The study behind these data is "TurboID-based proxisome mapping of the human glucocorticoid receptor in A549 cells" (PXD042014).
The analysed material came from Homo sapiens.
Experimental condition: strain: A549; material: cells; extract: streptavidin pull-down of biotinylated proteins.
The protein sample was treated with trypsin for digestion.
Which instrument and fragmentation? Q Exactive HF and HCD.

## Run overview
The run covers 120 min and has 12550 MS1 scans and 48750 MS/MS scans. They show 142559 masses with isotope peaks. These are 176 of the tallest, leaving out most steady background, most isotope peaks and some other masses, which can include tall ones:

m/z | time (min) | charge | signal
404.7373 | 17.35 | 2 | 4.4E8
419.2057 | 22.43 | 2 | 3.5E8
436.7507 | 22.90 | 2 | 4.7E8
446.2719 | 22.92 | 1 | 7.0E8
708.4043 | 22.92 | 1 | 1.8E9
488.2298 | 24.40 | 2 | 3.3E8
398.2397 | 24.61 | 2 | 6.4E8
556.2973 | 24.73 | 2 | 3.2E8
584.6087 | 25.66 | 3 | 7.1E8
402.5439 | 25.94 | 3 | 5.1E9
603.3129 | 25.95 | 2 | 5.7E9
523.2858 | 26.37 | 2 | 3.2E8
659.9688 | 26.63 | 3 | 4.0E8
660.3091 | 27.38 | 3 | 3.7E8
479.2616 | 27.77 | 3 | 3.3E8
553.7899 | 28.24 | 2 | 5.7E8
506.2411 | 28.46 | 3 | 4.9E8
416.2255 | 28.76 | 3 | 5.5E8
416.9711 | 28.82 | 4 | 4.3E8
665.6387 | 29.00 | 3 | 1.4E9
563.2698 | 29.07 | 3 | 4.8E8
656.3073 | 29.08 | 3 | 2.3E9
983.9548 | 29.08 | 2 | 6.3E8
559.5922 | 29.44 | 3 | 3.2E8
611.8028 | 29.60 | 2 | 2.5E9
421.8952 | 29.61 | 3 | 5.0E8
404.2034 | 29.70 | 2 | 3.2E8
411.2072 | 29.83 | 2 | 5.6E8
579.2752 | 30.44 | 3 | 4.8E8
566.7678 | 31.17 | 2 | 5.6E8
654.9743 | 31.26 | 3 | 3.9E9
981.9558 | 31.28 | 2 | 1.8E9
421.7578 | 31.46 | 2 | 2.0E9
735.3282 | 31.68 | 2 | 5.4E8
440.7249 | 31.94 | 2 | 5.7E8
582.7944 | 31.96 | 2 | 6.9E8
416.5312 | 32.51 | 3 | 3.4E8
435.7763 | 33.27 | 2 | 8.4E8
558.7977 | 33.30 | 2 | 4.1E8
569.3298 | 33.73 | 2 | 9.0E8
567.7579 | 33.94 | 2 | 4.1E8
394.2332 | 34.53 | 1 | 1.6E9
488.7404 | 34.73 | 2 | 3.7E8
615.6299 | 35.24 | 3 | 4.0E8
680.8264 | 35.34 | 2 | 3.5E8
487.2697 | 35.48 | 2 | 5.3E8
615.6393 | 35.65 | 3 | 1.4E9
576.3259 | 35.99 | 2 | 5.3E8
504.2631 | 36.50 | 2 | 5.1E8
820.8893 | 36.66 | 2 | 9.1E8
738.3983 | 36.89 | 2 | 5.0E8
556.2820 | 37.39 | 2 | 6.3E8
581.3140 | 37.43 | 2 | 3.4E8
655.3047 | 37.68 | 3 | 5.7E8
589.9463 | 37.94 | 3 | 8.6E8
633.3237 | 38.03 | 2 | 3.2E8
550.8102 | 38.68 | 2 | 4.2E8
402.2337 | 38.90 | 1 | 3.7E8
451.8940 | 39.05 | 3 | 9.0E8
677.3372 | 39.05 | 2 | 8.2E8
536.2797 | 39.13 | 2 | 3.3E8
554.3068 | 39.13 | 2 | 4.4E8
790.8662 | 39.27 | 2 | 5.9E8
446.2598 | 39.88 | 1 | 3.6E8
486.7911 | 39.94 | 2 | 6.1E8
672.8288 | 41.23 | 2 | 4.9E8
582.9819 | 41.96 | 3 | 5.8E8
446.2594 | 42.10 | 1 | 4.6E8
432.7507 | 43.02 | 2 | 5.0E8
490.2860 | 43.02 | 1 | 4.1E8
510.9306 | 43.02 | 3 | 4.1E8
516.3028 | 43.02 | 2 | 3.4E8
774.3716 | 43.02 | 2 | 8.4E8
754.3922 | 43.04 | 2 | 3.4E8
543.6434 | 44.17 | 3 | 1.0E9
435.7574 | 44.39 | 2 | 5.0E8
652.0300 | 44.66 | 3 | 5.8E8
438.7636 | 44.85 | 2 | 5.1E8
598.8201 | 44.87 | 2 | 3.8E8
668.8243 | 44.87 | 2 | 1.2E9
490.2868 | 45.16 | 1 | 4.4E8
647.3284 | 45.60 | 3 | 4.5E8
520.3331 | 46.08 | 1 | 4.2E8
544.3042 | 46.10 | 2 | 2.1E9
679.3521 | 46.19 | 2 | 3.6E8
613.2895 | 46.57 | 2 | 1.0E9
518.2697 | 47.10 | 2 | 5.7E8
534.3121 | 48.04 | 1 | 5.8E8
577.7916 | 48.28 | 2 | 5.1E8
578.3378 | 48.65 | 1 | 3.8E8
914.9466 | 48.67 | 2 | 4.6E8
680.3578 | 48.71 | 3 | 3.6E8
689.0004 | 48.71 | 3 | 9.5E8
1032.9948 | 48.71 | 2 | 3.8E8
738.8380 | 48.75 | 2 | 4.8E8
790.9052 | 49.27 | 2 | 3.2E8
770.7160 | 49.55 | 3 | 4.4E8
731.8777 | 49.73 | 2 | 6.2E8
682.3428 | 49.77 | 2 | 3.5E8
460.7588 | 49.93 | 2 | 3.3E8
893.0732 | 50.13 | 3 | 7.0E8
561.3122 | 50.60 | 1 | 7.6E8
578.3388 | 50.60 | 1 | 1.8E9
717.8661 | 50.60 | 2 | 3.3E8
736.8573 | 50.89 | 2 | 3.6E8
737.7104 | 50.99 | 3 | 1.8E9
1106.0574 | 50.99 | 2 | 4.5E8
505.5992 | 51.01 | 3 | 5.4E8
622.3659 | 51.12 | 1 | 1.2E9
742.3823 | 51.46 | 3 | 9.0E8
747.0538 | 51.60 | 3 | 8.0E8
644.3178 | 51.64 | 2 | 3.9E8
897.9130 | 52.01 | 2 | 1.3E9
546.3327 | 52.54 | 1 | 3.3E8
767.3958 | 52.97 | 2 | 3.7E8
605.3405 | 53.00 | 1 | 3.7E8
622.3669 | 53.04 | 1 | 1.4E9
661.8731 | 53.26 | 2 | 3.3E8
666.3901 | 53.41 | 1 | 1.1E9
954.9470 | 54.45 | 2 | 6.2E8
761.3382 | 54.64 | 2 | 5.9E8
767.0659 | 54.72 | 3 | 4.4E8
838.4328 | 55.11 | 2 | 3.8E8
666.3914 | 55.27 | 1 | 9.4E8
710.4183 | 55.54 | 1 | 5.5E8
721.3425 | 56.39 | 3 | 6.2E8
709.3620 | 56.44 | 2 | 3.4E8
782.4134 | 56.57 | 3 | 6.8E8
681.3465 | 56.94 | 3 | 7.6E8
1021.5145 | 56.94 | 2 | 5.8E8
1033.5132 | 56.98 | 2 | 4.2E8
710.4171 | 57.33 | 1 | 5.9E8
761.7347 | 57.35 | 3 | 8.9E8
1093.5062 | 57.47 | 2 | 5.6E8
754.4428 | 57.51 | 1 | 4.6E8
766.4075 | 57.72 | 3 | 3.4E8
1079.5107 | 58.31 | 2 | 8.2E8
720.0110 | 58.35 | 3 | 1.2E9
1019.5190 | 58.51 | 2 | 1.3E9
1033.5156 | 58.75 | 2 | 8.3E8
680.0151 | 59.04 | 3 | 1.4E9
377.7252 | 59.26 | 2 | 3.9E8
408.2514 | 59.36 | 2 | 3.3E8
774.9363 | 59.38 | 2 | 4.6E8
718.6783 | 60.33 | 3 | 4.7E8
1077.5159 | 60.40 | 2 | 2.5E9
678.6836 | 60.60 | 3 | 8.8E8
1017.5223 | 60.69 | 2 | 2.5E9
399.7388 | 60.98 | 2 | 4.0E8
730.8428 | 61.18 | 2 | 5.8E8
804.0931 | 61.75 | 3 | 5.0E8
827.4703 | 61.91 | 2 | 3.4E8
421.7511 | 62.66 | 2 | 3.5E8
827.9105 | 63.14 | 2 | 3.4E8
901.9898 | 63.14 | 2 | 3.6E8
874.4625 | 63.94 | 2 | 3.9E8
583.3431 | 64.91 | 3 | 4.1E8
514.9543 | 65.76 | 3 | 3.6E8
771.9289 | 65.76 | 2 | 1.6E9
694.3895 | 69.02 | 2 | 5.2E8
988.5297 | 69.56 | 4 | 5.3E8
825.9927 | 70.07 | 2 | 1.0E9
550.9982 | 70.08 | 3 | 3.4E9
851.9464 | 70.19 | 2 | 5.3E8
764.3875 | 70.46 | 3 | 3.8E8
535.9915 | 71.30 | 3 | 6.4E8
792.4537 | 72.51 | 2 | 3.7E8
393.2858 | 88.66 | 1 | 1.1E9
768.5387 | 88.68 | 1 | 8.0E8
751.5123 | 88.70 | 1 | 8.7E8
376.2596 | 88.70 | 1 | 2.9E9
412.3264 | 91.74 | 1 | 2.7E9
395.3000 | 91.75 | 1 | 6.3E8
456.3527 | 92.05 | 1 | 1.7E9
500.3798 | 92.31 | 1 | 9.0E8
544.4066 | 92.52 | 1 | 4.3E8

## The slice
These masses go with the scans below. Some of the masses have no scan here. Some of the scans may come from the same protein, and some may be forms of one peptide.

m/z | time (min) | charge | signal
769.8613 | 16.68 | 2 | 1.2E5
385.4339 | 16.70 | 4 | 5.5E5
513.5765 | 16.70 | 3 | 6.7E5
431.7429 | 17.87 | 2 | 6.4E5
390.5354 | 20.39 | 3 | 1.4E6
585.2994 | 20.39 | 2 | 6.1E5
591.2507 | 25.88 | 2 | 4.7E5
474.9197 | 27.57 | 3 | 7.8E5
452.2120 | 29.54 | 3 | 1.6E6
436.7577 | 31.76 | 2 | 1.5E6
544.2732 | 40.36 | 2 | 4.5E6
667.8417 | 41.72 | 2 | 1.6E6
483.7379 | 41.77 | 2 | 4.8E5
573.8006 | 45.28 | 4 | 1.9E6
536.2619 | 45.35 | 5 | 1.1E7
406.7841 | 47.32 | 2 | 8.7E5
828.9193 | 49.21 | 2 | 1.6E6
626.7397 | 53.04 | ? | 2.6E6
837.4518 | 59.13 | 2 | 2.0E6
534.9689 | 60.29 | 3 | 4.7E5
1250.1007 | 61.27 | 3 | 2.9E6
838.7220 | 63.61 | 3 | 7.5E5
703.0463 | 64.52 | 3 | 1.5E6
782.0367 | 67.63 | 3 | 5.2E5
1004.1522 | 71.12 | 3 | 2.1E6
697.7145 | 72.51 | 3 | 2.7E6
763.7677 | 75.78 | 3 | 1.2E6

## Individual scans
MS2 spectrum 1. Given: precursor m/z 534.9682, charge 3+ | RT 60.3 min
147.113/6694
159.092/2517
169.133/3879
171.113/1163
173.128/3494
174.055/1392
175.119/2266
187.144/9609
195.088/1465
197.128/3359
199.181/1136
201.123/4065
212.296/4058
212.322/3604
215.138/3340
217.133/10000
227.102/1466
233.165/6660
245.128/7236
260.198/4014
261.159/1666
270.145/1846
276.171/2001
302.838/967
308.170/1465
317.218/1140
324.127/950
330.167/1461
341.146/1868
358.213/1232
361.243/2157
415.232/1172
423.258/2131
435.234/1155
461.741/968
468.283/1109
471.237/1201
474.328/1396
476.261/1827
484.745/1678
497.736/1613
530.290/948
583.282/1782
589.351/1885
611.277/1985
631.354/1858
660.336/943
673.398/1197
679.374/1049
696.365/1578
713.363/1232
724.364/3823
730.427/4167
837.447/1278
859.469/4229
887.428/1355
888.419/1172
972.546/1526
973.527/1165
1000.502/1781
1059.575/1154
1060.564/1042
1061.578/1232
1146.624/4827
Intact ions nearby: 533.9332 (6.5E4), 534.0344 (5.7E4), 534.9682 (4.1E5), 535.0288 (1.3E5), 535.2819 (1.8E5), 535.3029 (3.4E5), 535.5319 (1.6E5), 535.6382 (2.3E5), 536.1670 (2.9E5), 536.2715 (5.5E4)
Best match: VPFLSSLEGHIYLK (99%)
Protein: Anillin (ANLN, Q9NQW6)
Peak labels:
y1: 147.11
y2: 260.20
y3: 423.26
y5: 673.40
y6: 730.43
y7: 859.47
y8: 972.55
y9: 1059.58
y9(2+): 530.29
y10: 1146.62
b2: 197.13
b6: 631.35
a2: 169.13
int GHI: 308.17
int EGH: 324.13
int SLE: 330.17
int PFL: 358.21
int GHIY: 471.24

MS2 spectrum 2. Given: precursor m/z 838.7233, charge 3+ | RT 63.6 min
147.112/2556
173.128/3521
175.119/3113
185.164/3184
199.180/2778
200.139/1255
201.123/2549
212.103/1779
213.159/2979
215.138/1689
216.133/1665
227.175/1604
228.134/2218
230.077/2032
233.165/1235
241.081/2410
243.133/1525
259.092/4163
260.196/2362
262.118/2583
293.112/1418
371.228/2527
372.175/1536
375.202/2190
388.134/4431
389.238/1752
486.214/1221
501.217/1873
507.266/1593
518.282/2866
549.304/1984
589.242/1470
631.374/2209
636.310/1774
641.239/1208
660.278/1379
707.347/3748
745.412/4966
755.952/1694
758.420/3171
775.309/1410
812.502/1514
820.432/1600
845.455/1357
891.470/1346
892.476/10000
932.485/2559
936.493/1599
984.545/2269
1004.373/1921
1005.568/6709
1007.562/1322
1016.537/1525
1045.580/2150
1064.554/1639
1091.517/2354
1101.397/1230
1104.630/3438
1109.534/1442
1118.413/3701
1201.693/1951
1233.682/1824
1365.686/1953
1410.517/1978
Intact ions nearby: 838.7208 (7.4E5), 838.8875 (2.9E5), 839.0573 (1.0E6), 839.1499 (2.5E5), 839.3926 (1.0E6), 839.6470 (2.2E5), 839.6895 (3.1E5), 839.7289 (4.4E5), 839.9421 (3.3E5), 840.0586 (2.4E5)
Best match: SKDEEADNDNYEVLFNLEELK (99%)
Protein: Prolyl endopeptidase-like (PREPL, Q4J6C6)
Peak labels:
y1: 147.11
y2: 260.20
y3: 389.24
y4: 518.28
y5: 631.37
y6: 745.41
y7: 892.48
y8: 1005.57
y9: 1104.63
y10: 1233.68
b2: 216.13
b5: 589.24
b6: 660.28
b7: 775.31
b9: 1004.37
b10: 1118.41
b11(2+): 641.24
b12: 1410.52
y3-H2O: 371.23
b10-NH3: 1101.40
int LEE: 372.18
int LFN: 375.20

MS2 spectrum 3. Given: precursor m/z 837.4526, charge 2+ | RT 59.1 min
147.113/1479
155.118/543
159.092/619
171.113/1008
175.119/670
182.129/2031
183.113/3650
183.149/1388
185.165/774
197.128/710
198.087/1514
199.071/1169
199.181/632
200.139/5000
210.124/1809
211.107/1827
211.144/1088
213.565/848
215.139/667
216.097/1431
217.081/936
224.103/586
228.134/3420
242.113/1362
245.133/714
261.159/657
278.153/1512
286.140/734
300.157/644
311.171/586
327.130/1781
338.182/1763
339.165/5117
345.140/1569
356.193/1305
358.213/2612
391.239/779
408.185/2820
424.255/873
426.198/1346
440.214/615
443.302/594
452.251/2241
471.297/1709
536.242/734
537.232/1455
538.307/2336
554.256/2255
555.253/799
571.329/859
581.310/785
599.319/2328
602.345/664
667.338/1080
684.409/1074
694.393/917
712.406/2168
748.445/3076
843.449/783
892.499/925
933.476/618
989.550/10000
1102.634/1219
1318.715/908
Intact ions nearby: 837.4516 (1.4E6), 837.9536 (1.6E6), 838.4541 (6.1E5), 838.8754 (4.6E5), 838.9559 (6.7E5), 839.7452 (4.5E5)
Best match: QVQSEIPGSPIFLMK (99%)
Protein: Acetyl-CoA carboxylase 2 (ACACB, O00763)
Peak labels:
y1: 147.11
y2: 278.15
y3: 391.24
y4: 538.31
y6: 748.45
y8: 892.50
y9: 989.55
y10: 1102.63
y12: 1318.72
b2: 228.13
b3: 356.19
b2-H2O: 210.12
b2-NH3: 211.11
b3-H2O: 338.18
b3-NH3: 339.17
b4-NH3: 426.20
b5-H2O: 554.26
b6-H2O: 667.34
a2: 200.14
int IP-CO: 183.15
int QS-H2O: 198.09
int SE-H2O: 199.07
int IP: 211.14
int QS: 216.10
int SE: 217.08
int PGS-H2O: 224.10
int PGS: 242.11
int LM: 245.13
int IF: 261.16
int QSE-H2O: 327.13
int QSE: 345.14
int PIF: 358.21
int PGSPI: 452.25
int PIFL: 471.30
int PGSPIF: 599.32

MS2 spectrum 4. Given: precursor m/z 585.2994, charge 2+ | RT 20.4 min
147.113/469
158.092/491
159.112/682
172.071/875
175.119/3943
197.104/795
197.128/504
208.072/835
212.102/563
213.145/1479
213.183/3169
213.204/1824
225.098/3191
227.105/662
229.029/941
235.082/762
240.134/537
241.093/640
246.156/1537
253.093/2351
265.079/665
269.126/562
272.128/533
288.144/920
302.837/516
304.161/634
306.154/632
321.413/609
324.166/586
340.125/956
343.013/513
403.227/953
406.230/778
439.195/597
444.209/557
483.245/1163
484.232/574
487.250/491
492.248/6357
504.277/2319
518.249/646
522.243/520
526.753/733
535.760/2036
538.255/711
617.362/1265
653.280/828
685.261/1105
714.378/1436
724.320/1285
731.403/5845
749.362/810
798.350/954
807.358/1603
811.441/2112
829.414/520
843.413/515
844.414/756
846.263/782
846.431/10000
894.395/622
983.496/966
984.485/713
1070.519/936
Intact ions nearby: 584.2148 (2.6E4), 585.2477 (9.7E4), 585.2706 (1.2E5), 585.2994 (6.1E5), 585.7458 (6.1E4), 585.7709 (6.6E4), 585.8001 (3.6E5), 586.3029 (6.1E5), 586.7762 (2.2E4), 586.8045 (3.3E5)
Best match: VSHDNLTVER (99%)
Protein: E3 ubiquitin-protein ligase Midline-1 (MID1, O15344)
Peak labels:
y1: 175.12
y2: 304.16
y3: 403.23
y4: 504.28
y5: 617.36
y6: 731.40
y7: 846.43
y8: 983.50
y8(2+): 492.25
y9: 1070.52
y9(2+): 535.76
b3: 324.17
b4: 439.20
y1-NH3: 158.09
y4-NH3: 487.25
y6-NH3: 714.38
y8-H2O(2+): 483.25
y9-H2O(2+): 526.75
b3-H2O: 306.15
b7-H2O: 749.36
a2: 159.11
int SH-CO: 197.10
int SH: 225.10
int HD: 253.09
int SHD: 340.13
int DNLT: 444.21

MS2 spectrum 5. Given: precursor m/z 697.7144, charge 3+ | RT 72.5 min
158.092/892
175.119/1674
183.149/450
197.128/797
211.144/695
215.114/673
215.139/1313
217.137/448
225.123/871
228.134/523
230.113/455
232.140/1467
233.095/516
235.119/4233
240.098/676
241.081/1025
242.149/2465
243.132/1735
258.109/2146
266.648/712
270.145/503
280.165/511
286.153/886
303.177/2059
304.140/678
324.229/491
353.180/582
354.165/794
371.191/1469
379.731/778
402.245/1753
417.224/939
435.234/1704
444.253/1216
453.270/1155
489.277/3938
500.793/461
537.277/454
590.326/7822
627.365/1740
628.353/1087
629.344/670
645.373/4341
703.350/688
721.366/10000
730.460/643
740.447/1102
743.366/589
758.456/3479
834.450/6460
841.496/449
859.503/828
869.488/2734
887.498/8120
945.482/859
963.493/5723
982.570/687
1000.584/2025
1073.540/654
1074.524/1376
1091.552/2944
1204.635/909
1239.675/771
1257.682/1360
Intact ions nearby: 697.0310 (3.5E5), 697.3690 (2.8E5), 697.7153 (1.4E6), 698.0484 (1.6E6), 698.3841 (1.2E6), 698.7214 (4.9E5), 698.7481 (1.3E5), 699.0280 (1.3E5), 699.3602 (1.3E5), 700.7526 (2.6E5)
Best match: HPSLPLLELQEIMTSVAGR (99%)
Protein: Acetyl-CoA carboxylase 2 (ACACB, O00763)
Peak labels:
y1: 175.12
y2: 232.14
y3: 303.18
y4: 402.25
y5: 489.28
y6: 590.33
y7: 721.37
y8: 834.45
y9: 963.49
y10: 1091.55
y11: 1204.64
b2: 235.12
b4: 435.23
b5(2+): 266.65
b6: 645.37
b7: 758.46
b7(2+): 379.73
b8: 887.50
b8(2+): 444.25
b9: 1000.58
b9(2+): 500.79
b11: 1257.68
b11(2+): 629.34
y1-NH3: 158.09
y2-NH3: 215.11
y3-NH3: 286.15
y7-H2O: 703.35
y9-H2O: 945.48
y10-H2O: 1073.54
y10-NH3: 1074.52
y10-H2O(2+): 537.28
b3-H2O: 304.14
b4-H2O: 417.22
b6-H2O: 627.37
b7-H2O: 740.45
b8-H2O: 869.49
b9-H2O: 982.57
b11-H2O: 1239.68
a7: 730.46
a8: 859.50
int LP-CO: 183.15
int LP: 211.14
int LE-CO: 215.14
int LE-H2O: 225.12
int VAG: 228.13
int QE-CO: 230.11
int MT: 233.10
int QE-H2O: 240.10
int LQ: 242.15
int LE: 243.13
int QE: 258.11
int LPL: 324.23
int ELQ-H2O: 353.18
int ELQ: 371.19
int PLLE: 453.27

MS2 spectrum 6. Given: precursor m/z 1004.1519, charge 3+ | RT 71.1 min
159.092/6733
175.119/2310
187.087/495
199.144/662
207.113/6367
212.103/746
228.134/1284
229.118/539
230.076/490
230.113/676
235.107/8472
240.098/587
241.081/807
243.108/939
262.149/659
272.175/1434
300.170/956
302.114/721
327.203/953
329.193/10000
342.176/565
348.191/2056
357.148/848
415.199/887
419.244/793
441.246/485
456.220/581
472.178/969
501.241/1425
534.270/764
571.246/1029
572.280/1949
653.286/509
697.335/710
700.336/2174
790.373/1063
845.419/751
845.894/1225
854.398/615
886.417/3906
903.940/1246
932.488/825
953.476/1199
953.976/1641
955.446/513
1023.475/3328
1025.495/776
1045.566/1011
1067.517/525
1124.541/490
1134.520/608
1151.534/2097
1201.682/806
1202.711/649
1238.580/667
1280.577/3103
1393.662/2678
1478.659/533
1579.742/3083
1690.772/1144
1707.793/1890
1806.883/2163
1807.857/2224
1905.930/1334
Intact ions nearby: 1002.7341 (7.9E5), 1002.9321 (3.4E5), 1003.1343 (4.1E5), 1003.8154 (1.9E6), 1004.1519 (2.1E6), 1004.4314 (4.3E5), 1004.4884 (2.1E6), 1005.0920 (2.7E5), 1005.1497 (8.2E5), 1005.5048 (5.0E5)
Best match: AYLWDNNQVVVQWLEQHWQAGDGPR with an M+1 precursor (80%) or none of these (20%)
Protein: Acetyl-CoA carboxylase 2 (ACACB, O00763), if the peptide is right
Peak labels:
y1: 175.12
y2: 272.18
y3: 329.19
y5: 501.24
y6: 572.28
y7: 700.34
y8: 886.42
y9: 1023.48
y10: 1151.53
y11: 1280.58
y12: 1393.66
y12(2+): 697.34
y13: 1579.74
y13(2+): 790.37
y14: 1707.79
y14(2+): 854.40
y15: 1806.88
y15(2+): 903.94
y16: 1905.93
y16(2+): 953.48
y21(2+): 1238.58
b2: 235.11
b3: 348.19
b4: 534.27
y14-NH3: 1690.77
y14-NH3(2+): 845.89
a2: 207.11
int VV: 199.14
int QV: 228.13
int DN: 230.08
int NQ: 243.11
int LW: 300.17
int WD: 302.11
int QVV: 327.20
int NQV: 342.18
int LWD: 415.20
int NQVV: 441.25
int NNQV: 456.22
int DNNQ: 472.18
Imm-W: 159.09
y16(2+)+i: 953.98

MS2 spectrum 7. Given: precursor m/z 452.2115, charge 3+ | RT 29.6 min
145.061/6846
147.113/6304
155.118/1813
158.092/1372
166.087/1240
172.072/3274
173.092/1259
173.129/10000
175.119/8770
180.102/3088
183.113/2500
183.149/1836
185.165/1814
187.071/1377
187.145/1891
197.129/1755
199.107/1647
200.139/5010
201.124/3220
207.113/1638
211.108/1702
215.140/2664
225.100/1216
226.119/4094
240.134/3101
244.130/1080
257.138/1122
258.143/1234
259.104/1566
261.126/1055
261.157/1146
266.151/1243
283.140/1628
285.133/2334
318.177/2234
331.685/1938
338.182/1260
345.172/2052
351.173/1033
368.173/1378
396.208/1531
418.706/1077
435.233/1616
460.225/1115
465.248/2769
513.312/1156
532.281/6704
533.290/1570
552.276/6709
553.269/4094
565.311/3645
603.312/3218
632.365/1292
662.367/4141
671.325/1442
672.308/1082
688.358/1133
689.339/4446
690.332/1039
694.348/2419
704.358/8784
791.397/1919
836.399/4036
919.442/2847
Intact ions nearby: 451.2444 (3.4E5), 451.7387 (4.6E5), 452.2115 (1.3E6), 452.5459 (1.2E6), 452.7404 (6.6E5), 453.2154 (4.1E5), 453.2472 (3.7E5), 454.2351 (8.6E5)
Best match: SGNIM[Oxidation]FHSFGNK (99%)
Protein: Acetyl-CoA carboxylase 2 (ACACB, O00763)
Peak labels:
y1: 147.11
y2: 261.16
y3: 318.18
y4: 465.25
y5: 552.28
y6: 689.34
y6(2+): 345.17
y7: 836.40
y7(2+): 418.71
b2: 145.06
b3: 259.10
y2-NH3: 244.13
y6-H2O: 671.33
y6-NH3: 672.31
y8-CH4SO: 919.44

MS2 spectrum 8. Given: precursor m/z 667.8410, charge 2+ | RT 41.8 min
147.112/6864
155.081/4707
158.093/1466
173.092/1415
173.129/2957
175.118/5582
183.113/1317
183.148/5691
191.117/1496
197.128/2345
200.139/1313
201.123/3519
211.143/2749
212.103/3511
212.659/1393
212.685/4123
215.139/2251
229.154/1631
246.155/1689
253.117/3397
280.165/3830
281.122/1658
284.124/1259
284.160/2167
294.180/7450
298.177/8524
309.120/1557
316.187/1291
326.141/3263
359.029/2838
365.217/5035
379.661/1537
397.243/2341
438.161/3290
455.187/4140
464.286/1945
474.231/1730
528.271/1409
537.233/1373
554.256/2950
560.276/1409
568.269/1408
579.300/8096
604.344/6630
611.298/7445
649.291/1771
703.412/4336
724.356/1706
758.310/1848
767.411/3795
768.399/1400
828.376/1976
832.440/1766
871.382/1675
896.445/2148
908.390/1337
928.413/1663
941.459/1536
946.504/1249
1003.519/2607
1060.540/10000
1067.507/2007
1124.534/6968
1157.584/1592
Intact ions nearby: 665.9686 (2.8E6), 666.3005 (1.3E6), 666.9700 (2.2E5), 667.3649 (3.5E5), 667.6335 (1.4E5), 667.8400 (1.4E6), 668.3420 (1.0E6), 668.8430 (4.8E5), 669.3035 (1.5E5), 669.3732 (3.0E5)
Best match: LPGGNEVGM[Oxidation]VAFK (99%)
Protein: Acetyl-CoA carboxylase 2 (ACACB, O00763)
Peak labels:
y1: 147.11
y2: 294.18
y3: 365.22
y4: 464.29
y7: 767.41
y8: 896.45
y10: 1067.51
y11: 1124.53
y12(2+): 611.30
b2: 211.14
b6: 568.27
b8: 724.36
y6-CH4SO: 604.34
y7-CH4SO: 703.41
y10-CH4SO: 1003.52
y11-CH4SO: 1060.54
y11-NH3(2+): 554.26
y12-CH4SO: 1157.58
y12-CH4SO(2+): 579.30
a2: 183.15
int PGG: 212.10
int PGGNE: 455.19

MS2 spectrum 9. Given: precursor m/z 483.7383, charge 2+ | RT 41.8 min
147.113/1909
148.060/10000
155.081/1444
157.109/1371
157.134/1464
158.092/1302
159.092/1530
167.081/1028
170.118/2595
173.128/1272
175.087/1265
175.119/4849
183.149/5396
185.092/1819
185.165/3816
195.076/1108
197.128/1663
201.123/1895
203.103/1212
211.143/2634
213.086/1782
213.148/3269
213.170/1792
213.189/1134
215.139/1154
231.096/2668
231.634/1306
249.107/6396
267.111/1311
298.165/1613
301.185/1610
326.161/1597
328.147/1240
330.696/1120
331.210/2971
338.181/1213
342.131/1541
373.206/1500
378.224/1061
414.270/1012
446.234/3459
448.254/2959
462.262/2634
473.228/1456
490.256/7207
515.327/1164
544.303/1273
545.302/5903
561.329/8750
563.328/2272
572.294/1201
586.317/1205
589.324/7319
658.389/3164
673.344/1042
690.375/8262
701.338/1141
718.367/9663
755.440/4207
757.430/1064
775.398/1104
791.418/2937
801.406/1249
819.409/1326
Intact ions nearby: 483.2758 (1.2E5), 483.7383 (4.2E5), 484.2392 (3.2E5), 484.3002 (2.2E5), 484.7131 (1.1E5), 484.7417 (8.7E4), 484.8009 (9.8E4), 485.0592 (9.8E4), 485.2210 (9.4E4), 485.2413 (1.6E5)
Best match: RWFVETE (90%)
Protein: Acetyl-CoA carboxylase 2 (ACACB, O00763)
Peak labels:
y1: 148.06
y2: 249.11
b3: 490.26
b4: 589.32
b5: 718.37
b6: 819.41
y2-H2O: 231.10
b2-NH3: 326.16
b3-NH3: 473.23
b4-NH3: 572.29
b5-NH3: 701.34
b6-H2O: 801.41
a3: 462.26
a4: 561.33
a5: 690.38
a6: 791.42
Imm-W: 159.09

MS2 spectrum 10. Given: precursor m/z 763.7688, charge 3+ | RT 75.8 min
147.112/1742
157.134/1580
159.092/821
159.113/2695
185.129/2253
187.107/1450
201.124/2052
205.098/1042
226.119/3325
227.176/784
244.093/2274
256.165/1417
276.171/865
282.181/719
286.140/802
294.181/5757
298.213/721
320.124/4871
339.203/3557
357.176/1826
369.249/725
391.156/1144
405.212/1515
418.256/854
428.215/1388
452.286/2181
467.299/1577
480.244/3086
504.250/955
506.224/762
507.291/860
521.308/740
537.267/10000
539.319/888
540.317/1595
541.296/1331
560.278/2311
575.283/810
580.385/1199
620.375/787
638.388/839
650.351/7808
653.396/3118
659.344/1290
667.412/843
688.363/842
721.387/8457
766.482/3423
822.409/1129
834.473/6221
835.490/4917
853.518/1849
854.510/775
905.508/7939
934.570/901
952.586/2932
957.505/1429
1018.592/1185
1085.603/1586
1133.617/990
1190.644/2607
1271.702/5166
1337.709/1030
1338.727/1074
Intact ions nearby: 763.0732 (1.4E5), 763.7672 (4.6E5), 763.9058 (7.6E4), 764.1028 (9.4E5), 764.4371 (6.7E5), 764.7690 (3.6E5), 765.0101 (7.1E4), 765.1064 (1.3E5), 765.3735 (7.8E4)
Best match: SVKPQILSVFGDIALAIGGEFK (99%)
Protein: Importin subunit beta-1 (KPNB1, Q14974)
Peak labels:
y1: 147.11
y2: 294.18
y4: 480.24
y5: 537.27
y6: 650.35
y7: 721.39
y8: 834.47
y9: 905.51
y10: 1018.59
y11: 1133.62
y12: 1190.64
y13: 1337.71
b2: 187.11
b5: 540.32
b6: 653.40
b7: 766.48
b8: 853.52
b9: 952.59
b12: 1271.70
y2-H2O: 276.17
y3-H2O: 405.21
b8-H2O(2+): 418.26
b9-H2O: 934.57
a2: 159.11
int IA-CO: 157.13
int IA: 185.13
int LS: 201.12
int FG: 205.10
int PQ: 226.12
int IL: 227.18
int GGE: 244.09
int ALA: 256.17
int GDI: 286.14
int IAL: 298.21
int FGD: 320.12
int PQI: 339.20
int GDIA: 357.18
int IALA: 369.25
int PQIL: 452.29
int KPQI: 467.30
int PQILS: 539.32
int PQILSV: 638.39

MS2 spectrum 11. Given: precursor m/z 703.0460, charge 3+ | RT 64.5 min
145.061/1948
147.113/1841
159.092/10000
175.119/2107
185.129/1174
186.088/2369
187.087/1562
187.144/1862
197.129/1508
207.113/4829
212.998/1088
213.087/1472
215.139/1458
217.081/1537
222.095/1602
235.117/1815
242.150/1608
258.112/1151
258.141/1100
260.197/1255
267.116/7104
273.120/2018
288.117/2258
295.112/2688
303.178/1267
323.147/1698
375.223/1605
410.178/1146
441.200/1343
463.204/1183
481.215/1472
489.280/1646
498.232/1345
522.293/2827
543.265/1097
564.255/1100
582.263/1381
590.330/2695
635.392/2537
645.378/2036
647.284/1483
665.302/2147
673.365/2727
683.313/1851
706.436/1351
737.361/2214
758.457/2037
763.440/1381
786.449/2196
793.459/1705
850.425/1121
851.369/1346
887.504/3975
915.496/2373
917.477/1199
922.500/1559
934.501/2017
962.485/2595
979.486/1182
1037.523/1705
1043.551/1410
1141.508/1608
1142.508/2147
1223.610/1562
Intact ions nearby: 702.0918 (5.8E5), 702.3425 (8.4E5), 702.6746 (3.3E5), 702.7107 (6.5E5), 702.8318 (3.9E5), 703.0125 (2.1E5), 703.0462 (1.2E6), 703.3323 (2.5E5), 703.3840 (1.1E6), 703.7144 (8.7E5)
Relative to scan 5, the neutral mass is about 15.99 Da heavier. Recurring here: that scan's b2, b6, b7, b8, y1, y3, y5 and y6. Shifted by that mass: that scan's y7 to 737.36, y9 to 979.49.
Best match: HPSLPLLELQEIM[Oxidation]TSVAGR (99%)
Protein: Acetyl-CoA carboxylase 2 (ACACB, O00763)
Peak labels:
y1: 175.12
y3: 303.18
y5: 489.28
y6: 590.33
y7: 737.36
y9: 979.49
b2: 235.12
b6: 645.38
b7: 758.46
b8: 887.50
y7-CH4SO: 673.37
y8-CH4SO: 786.45
y9-CH4SO: 915.50
y10-CH4SO: 1043.55

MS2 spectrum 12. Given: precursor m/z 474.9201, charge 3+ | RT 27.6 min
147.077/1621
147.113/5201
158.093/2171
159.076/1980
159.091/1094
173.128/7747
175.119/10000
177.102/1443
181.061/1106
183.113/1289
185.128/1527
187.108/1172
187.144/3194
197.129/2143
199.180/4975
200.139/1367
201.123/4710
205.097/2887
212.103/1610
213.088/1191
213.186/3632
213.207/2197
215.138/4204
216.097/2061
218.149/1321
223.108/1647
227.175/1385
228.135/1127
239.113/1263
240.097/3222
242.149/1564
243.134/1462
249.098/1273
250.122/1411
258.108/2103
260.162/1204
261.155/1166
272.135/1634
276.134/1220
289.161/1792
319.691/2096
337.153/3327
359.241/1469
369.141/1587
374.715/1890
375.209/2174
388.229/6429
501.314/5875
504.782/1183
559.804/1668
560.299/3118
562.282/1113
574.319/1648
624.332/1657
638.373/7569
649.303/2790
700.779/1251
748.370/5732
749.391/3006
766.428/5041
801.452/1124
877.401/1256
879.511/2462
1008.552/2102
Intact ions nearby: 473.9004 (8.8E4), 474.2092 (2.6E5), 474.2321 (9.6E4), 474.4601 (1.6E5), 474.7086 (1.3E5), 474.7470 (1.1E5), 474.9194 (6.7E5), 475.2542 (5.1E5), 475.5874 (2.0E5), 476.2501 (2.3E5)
Best match: ASQQEIQHIVNR (99%)
Protein: CCR4-NOT transcription complex subunit 1 (CNOT1, A5YKK6)
Peak labels:
y1: 175.12
y2: 289.16
y3: 388.23
y4: 501.31
y5: 638.37
y5(2+): 319.69
y6: 766.43
y7: 879.51
y8: 1008.55
y8(2+): 504.78
b2: 159.08
y1-NH3: 158.09
y2-NH3: 272.14
y6-NH3(2+): 375.21
y9-H2O(2+): 559.80
y9-NH3(2+): 560.30
y10-NH3(2+): 624.33

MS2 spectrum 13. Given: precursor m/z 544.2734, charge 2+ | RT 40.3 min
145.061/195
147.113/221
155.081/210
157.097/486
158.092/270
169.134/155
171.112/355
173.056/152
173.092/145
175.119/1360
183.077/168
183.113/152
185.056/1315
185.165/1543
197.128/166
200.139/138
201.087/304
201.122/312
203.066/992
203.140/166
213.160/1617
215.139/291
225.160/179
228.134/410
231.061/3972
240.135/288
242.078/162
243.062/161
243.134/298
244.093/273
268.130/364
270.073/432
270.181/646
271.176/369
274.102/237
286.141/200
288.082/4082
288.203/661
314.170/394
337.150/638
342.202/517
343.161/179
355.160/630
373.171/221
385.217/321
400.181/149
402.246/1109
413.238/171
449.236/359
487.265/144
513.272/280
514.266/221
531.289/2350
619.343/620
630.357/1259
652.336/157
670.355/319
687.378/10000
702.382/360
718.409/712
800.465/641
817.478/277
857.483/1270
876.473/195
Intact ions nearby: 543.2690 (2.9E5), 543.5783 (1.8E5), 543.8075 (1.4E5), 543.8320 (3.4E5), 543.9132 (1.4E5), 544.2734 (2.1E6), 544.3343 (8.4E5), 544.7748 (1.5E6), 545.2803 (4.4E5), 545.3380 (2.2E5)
Best match: DDGLGVENLR (99%)
Protein: Acetyl-CoA carboxylase 2 (ACACB, O00763)
Peak labels:
y1: 175.12
y2: 288.20
y3: 402.25
y4: 531.29
y5: 630.36
y6: 687.38
y7: 800.47
y8: 857.48
b2: 231.06
b3: 288.08
y1-NH3: 158.09
y2-NH3: 271.18
y3-NH3: 385.22
y4-NH3: 514.27
y6-NH3: 670.36
b3-H2O: 270.07
a2: 203.07
int DG-CO: 145.06
int GV: 157.10
int GL: 171.11
int DG: 173.06
int NL-CO: 200.14
int NL: 228.13
int EN: 244.09
int LGV: 270.18
int DGL: 286.14
int VEN: 343.16
int GVEN: 400.18

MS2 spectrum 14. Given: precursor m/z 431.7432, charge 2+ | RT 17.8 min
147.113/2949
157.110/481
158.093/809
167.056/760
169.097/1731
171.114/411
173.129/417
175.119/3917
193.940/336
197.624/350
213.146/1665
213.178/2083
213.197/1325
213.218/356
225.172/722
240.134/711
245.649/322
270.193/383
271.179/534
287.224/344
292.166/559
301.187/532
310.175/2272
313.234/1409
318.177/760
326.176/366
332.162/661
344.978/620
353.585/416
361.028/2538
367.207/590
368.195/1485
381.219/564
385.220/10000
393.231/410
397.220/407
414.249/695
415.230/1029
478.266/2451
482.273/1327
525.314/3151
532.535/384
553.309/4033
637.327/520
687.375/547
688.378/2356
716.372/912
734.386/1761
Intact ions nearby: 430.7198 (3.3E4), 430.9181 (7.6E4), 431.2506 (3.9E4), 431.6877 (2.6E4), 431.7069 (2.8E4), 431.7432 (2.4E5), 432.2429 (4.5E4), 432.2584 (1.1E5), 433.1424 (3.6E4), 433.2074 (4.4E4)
Best match: RIDPAYK (99%)
Protein: Acetyl-CoA carboxylase 2 (ACACB, O00763)
Peak labels:
y1: 147.11
y2: 310.18
y4: 478.27
b2: 270.19
b3: 385.22
b4: 482.27
b5: 553.31
b6: 716.37
y2-H2O: 292.17
b3-H2O: 367.21
b3-NH3: 368.20
a5: 525.31
a6: 688.38
int PA: 169.10
int PAY: 332.16

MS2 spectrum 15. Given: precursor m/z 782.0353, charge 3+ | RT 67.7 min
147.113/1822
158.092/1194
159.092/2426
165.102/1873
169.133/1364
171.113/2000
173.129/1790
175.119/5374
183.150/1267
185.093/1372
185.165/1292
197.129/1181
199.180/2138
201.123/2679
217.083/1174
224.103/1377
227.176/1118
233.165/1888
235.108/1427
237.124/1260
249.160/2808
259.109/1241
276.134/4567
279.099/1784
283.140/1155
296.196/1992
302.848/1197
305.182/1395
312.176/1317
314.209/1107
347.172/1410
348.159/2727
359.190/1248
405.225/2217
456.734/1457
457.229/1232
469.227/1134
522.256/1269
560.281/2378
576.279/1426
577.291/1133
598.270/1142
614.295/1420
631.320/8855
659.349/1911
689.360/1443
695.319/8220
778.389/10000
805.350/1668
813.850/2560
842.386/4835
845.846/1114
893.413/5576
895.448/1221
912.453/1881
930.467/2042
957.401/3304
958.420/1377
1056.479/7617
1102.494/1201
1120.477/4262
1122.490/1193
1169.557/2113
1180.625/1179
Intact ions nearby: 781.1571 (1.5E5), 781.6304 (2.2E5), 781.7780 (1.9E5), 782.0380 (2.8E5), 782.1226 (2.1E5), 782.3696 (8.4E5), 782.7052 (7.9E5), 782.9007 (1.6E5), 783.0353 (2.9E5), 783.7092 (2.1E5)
Best match: FQAQTLGTTYIYDFPEM[Oxidation]FR (99%)
Protein: Acetyl-CoA carboxylase 2 (ACACB, O00763)
Peak labels:
y1: 175.12
y3: 469.23
y4: 598.27
y5: 695.32
y5(2+): 348.16
y6: 842.39
y7: 957.40
y8: 1120.48
b2: 276.13
b3: 347.17
b5: 576.28
b6: 689.36
y1-NH3: 158.09
y3-CH4SO: 405.23
y5-CH4SO: 631.32
y6-CH4SO: 778.39
y7-CH4SO: 893.41
y8-CH4SO: 1056.48
y9-CH4SO: 1169.56
b2-NH3: 259.11
b9-H2O: 930.47

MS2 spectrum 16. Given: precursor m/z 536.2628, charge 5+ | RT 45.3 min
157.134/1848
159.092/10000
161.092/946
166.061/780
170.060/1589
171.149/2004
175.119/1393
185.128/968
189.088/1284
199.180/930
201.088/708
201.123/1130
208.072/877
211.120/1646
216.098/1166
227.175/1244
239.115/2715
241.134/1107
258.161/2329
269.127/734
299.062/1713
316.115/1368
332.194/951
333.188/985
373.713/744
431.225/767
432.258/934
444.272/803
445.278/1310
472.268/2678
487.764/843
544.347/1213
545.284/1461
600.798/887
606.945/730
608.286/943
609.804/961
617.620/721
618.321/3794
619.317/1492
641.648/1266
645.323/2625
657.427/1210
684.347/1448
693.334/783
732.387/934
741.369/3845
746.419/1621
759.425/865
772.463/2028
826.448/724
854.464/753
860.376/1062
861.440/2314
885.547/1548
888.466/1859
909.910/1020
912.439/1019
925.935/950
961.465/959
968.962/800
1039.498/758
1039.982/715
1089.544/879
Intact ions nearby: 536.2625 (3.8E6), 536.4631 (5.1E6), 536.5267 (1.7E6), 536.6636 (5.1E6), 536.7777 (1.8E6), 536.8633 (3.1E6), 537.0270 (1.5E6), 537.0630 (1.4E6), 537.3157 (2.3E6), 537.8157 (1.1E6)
Best match: unassigned

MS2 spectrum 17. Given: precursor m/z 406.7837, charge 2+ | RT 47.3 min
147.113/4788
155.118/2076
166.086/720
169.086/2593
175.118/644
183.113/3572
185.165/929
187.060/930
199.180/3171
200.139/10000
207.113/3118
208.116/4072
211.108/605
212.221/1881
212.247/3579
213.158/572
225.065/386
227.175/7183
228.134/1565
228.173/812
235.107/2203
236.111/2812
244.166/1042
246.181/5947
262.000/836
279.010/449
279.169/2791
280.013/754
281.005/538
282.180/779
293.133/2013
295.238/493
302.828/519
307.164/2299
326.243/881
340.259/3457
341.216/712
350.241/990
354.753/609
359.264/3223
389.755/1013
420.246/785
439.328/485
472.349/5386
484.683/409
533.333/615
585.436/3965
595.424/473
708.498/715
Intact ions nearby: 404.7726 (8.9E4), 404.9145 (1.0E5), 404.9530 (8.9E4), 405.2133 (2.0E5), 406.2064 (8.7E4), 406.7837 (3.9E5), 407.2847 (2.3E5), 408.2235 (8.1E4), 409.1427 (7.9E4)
Best match: NLILLVK (75%) or none of these (25%)
Protein: 2'-5'-oligoadenylate synthase 3 (OAS3, Q9Y6K5), if the peptide is right
Peak labels:
y1: 147.11
y2: 246.18
y3: 359.26
y4: 472.35
y5: 585.44
b2: 228.13
b3: 341.22
b2-NH3: 211.11
a2: 200.14
int LLV: 326.24
int LIL: 340.26
int ILLV: 439.33

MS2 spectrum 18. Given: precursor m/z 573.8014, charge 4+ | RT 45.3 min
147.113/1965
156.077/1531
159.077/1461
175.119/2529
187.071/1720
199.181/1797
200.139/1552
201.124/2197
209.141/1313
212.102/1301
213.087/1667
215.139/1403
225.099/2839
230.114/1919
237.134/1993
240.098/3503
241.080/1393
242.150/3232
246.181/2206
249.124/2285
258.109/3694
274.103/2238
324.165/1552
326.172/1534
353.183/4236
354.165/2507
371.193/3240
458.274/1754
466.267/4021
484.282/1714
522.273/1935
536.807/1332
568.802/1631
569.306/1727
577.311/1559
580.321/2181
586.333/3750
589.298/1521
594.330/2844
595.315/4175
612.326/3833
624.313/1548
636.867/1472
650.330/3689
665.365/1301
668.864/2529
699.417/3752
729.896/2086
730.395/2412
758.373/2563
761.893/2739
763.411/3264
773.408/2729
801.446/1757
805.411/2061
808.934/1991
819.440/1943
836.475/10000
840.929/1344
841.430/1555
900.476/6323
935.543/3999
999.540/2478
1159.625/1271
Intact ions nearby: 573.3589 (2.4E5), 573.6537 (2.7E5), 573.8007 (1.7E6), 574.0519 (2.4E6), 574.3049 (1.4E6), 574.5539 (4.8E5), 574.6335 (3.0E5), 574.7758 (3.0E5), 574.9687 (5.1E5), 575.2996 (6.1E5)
Best match: QEILQASGELSHVHIQSM[Oxidation]LR (99%)
Protein: Acetyl-CoA carboxylase 2 (ACACB, O00763)
Peak labels:
y1: 175.12
y4: 522.27
y5: 650.33
y6: 763.41
y7: 900.48
y8: 999.54
y9(2+): 568.80
y11(2+): 668.86
y13(2+): 761.89
y14(2+): 805.41
y15(2+): 840.93
b2: 258.11
b3: 371.19
b4: 484.28
y4-CH4SO: 458.27
y5-CH4SO: 586.33
y6-CH4SO: 699.42
y7-CH4SO: 836.48
y8-CH4SO: 935.54
y9-CH4SO(2+): 536.81
y11-CH4SO(2+): 636.87
y13-CH4SO(2+): 729.90
y14-CH4SO(2+): 773.41
y15-CH4SO(2+): 808.93
b2-H2O: 240.10
b2-NH3: 241.08
b3-H2O: 353.18
b3-NH3: 354.17
b4-H2O: 466.27
b5-H2O: 594.33
b5-NH3: 595.32
b6-H2O: 665.37
a2: 230.11
prec-H2O(4+): 569.31
int AS: 159.08
int GE: 187.07
int LS: 201.12
int HV-CO: 209.14
int SH: 225.10
int HV: 237.13
int LQ: 242.15
int SGE: 274.10
int SHV: 324.17
y13-CH4SO(2+)+i: 730.40
y15(2+)+i: 841.43

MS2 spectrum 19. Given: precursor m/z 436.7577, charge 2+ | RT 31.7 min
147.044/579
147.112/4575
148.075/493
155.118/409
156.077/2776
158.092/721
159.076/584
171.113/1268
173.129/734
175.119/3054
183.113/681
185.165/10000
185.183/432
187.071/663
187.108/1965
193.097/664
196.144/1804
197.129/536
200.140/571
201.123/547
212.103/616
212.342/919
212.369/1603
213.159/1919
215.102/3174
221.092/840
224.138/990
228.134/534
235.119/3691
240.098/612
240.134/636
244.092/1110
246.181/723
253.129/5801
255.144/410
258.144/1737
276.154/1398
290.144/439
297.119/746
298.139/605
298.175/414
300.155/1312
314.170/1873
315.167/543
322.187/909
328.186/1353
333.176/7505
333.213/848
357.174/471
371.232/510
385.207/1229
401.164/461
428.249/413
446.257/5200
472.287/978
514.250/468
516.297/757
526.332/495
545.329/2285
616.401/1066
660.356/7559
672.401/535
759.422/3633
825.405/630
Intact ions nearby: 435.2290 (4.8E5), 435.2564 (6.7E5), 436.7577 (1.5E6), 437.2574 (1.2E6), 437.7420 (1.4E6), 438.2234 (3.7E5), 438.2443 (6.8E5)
Best match: IVDVIGEK (99%)
Protein: cAMP-dependent protein kinase type II-alpha regulatory subunit (PRKAR2A, P13861)
Peak labels:
y1: 147.11
y2: 276.15
y3: 333.18
y4: 446.26
y5: 545.33
y6: 660.36
y7: 759.42
b2: 213.16
b3: 328.19
y2-H2O: 258.14
y3-H2O: 315.17
y4-H2O: 428.25
a2: 185.17
int GE-CO: 159.08
int IG: 171.11
int GE: 187.07
int VD-CO: 187.11
int VD: 215.10
int IGE: 300.16
int VDV: 314.17
int DVIG: 385.21

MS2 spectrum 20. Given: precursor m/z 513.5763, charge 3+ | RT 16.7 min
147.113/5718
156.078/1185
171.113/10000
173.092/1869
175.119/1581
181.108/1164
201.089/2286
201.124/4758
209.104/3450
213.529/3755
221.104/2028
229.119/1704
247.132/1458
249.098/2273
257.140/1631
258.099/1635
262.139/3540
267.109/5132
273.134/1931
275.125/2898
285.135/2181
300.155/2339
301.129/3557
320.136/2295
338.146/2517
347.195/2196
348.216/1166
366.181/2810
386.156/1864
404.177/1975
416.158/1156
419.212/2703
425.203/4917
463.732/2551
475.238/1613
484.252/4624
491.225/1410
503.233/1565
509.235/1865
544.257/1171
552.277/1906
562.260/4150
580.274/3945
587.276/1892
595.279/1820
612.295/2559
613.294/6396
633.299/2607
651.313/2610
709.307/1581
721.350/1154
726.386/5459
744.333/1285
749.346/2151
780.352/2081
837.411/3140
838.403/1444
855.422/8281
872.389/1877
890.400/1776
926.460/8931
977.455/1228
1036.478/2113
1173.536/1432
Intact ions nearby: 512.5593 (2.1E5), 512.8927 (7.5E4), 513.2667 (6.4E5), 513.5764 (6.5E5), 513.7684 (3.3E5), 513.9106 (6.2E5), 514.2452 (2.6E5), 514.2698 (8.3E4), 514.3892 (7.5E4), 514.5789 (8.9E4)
Best match: VEHHFQQAHYDK (99%)
Protein: Acetyl-CoA carboxylase 2 (ACACB, O00763)
Peak labels:
y1: 147.11
y2: 262.14
y3: 425.20
y4: 562.26
y5: 633.30
y8: 1036.48
y9: 1173.54
y9(2+): 587.28
b2: 229.12
b3: 366.18
b4: 503.23
b8: 977.46
y4-H2O: 544.26
y6-NH3: 744.33
y7-NH3: 872.39
a2: 201.12
a4: 475.24
int HYD: 416.16

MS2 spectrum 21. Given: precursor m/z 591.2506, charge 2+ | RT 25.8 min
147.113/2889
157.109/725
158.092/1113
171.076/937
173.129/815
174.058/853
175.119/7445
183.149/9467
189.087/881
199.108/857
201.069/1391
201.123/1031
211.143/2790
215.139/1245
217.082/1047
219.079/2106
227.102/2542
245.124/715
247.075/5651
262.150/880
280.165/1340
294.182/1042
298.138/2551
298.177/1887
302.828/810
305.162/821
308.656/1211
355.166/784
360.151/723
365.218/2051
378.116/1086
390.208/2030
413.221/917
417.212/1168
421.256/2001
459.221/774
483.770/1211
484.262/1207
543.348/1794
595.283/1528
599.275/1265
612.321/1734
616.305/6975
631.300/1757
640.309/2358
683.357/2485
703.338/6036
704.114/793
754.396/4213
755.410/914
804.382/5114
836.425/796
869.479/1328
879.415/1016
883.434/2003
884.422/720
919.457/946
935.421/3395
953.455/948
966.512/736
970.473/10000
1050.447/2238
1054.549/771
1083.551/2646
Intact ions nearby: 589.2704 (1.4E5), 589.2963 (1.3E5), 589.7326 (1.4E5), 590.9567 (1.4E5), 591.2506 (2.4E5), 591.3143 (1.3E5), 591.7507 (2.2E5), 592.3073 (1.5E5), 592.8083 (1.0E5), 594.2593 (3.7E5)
Best match: MDMTSPEQSR (99%)
Protein: Chromosome alignment-maintaining phosphoprotein 1 (CHAMP1, Q96JM3)
Peak labels:
y1: 175.12
y2: 262.15
y3: 390.21
y5: 616.31
y5(2+): 308.66
y6: 703.34
y7: 804.38
y8: 935.42
y9: 1050.45
b2: 247.08
b3: 378.12
y1-H2O: 157.11
y1-NH3: 158.09
y2-NH3: 245.12
y5-NH3: 599.28
a2: 219.08

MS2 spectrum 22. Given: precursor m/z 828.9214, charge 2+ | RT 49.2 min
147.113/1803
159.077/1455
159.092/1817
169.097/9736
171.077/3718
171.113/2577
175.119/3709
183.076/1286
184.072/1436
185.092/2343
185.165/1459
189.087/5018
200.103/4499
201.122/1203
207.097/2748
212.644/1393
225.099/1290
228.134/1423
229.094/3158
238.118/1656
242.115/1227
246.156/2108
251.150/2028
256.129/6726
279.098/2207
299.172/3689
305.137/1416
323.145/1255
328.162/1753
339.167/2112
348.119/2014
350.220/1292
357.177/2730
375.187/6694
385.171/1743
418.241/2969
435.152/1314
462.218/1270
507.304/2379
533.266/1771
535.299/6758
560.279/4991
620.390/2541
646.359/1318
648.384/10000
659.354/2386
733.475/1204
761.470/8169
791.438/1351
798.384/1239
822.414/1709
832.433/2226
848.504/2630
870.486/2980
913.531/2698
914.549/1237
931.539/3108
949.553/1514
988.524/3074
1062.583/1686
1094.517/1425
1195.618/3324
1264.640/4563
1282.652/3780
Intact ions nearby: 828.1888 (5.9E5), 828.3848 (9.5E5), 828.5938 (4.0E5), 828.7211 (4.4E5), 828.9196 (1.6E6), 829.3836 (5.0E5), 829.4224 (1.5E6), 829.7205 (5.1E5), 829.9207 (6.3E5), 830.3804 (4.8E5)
Best match: AQVVHLLSTMDSPAST (99%)
Protein: Acetyl-CoA carboxylase 2 (ACACB, O00763)
Peak labels:
y2: 207.10
y4: 375.19
y5: 462.22
b2: 200.10
b3: 299.17
b5: 535.30
b6: 648.38
b7: 761.47
b8: 848.50
b9: 949.55
b11: 1195.62
b12: 1282.65
y2-H2O: 189.09
y4-H2O: 357.18
b2-NH3: 183.08
b9-H2O: 931.54
b10-H2O: 1062.58
b12-H2O: 1264.64
a5: 507.30
a6: 620.39
a7: 733.48
int AS: 159.08
int PA: 169.10
int SP: 185.09
int LS: 201.12
int QV: 228.13
int SPA-H2O: 238.12
int HL: 251.15
int SPA: 256.13
int VHL: 350.22
int STMD: 435.15

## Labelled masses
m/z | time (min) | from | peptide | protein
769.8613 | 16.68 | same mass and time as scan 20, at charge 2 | VEHHFQQAHYDK | ACACB
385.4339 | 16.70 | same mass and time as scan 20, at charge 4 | VEHHFQQAHYDK | ACACB
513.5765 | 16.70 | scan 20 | VEHHFQQAHYDK | ACACB
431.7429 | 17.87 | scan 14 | RIDPAYK | ACACB
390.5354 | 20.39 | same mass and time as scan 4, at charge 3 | VSHDNLTVER | MID1
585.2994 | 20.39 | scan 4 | VSHDNLTVER | MID1
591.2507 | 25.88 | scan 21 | MDMTSPEQSR | CHAMP1
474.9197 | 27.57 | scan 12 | ASQQEIQHIVNR | CNOT1
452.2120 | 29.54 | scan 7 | SGNIM[Oxidation]FHSFGNK | ACACB
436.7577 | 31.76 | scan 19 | IVDVIGEK | PRKAR2A
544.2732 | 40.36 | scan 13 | DDGLGVENLR | ACACB
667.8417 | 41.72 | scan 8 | LPGGNEVGM[Oxidation]VAFK | ACACB
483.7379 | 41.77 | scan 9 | RWFVETE | ACACB
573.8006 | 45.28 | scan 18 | QEILQASGELSHVHIQSM[Oxidation]LR | ACACB
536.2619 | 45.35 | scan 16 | unassigned | -
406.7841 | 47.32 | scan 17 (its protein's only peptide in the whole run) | NLILLVK (uncertain) | OAS3, if the peptide is right (rests on one peptide)
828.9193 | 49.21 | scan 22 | AQVVHLLSTMDSPAST | ACACB
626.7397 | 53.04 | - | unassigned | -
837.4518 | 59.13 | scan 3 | QVQSEIPGSPIFLMK | ACACB
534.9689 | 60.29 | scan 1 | VPFLSSLEGHIYLK | ANLN
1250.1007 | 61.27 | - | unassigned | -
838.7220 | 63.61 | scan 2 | SKDEEADNDNYEVLFNLEELK | PREPL
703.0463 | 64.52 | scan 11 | HPSLPLLELQEIM[Oxidation]TSVAGR | ACACB
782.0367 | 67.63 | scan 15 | FQAQTLGTTYIYDFPEM[Oxidation]FR | ACACB
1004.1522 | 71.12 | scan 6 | AYLWDNNQVVVQWLEQHWQAGDGPR with an M+1 precursor (uncertain) | ACACB, if the peptide is right
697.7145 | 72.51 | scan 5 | HPSLPLLELQEIMTSVAGR | ACACB
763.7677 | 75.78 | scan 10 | SVKPQILSVFGDIALAIGGEFK | KPNB1

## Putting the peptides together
- Scans 3, 5, 7, 8, 9, 11, 13, 14, 15, 18, 20 and 22: 11 peptides of Acetyl-CoA carboxylase 2 (ACACB, O00763). These scans cover residues 479-493, 1034-1052, 1140-1151, 1672-1683, 1707-1725, 1762-1774, 1900-1909, 2250-2256, 2341-2367 and 2443-2458 of its 2458 residues. Scan 6 may belong here too.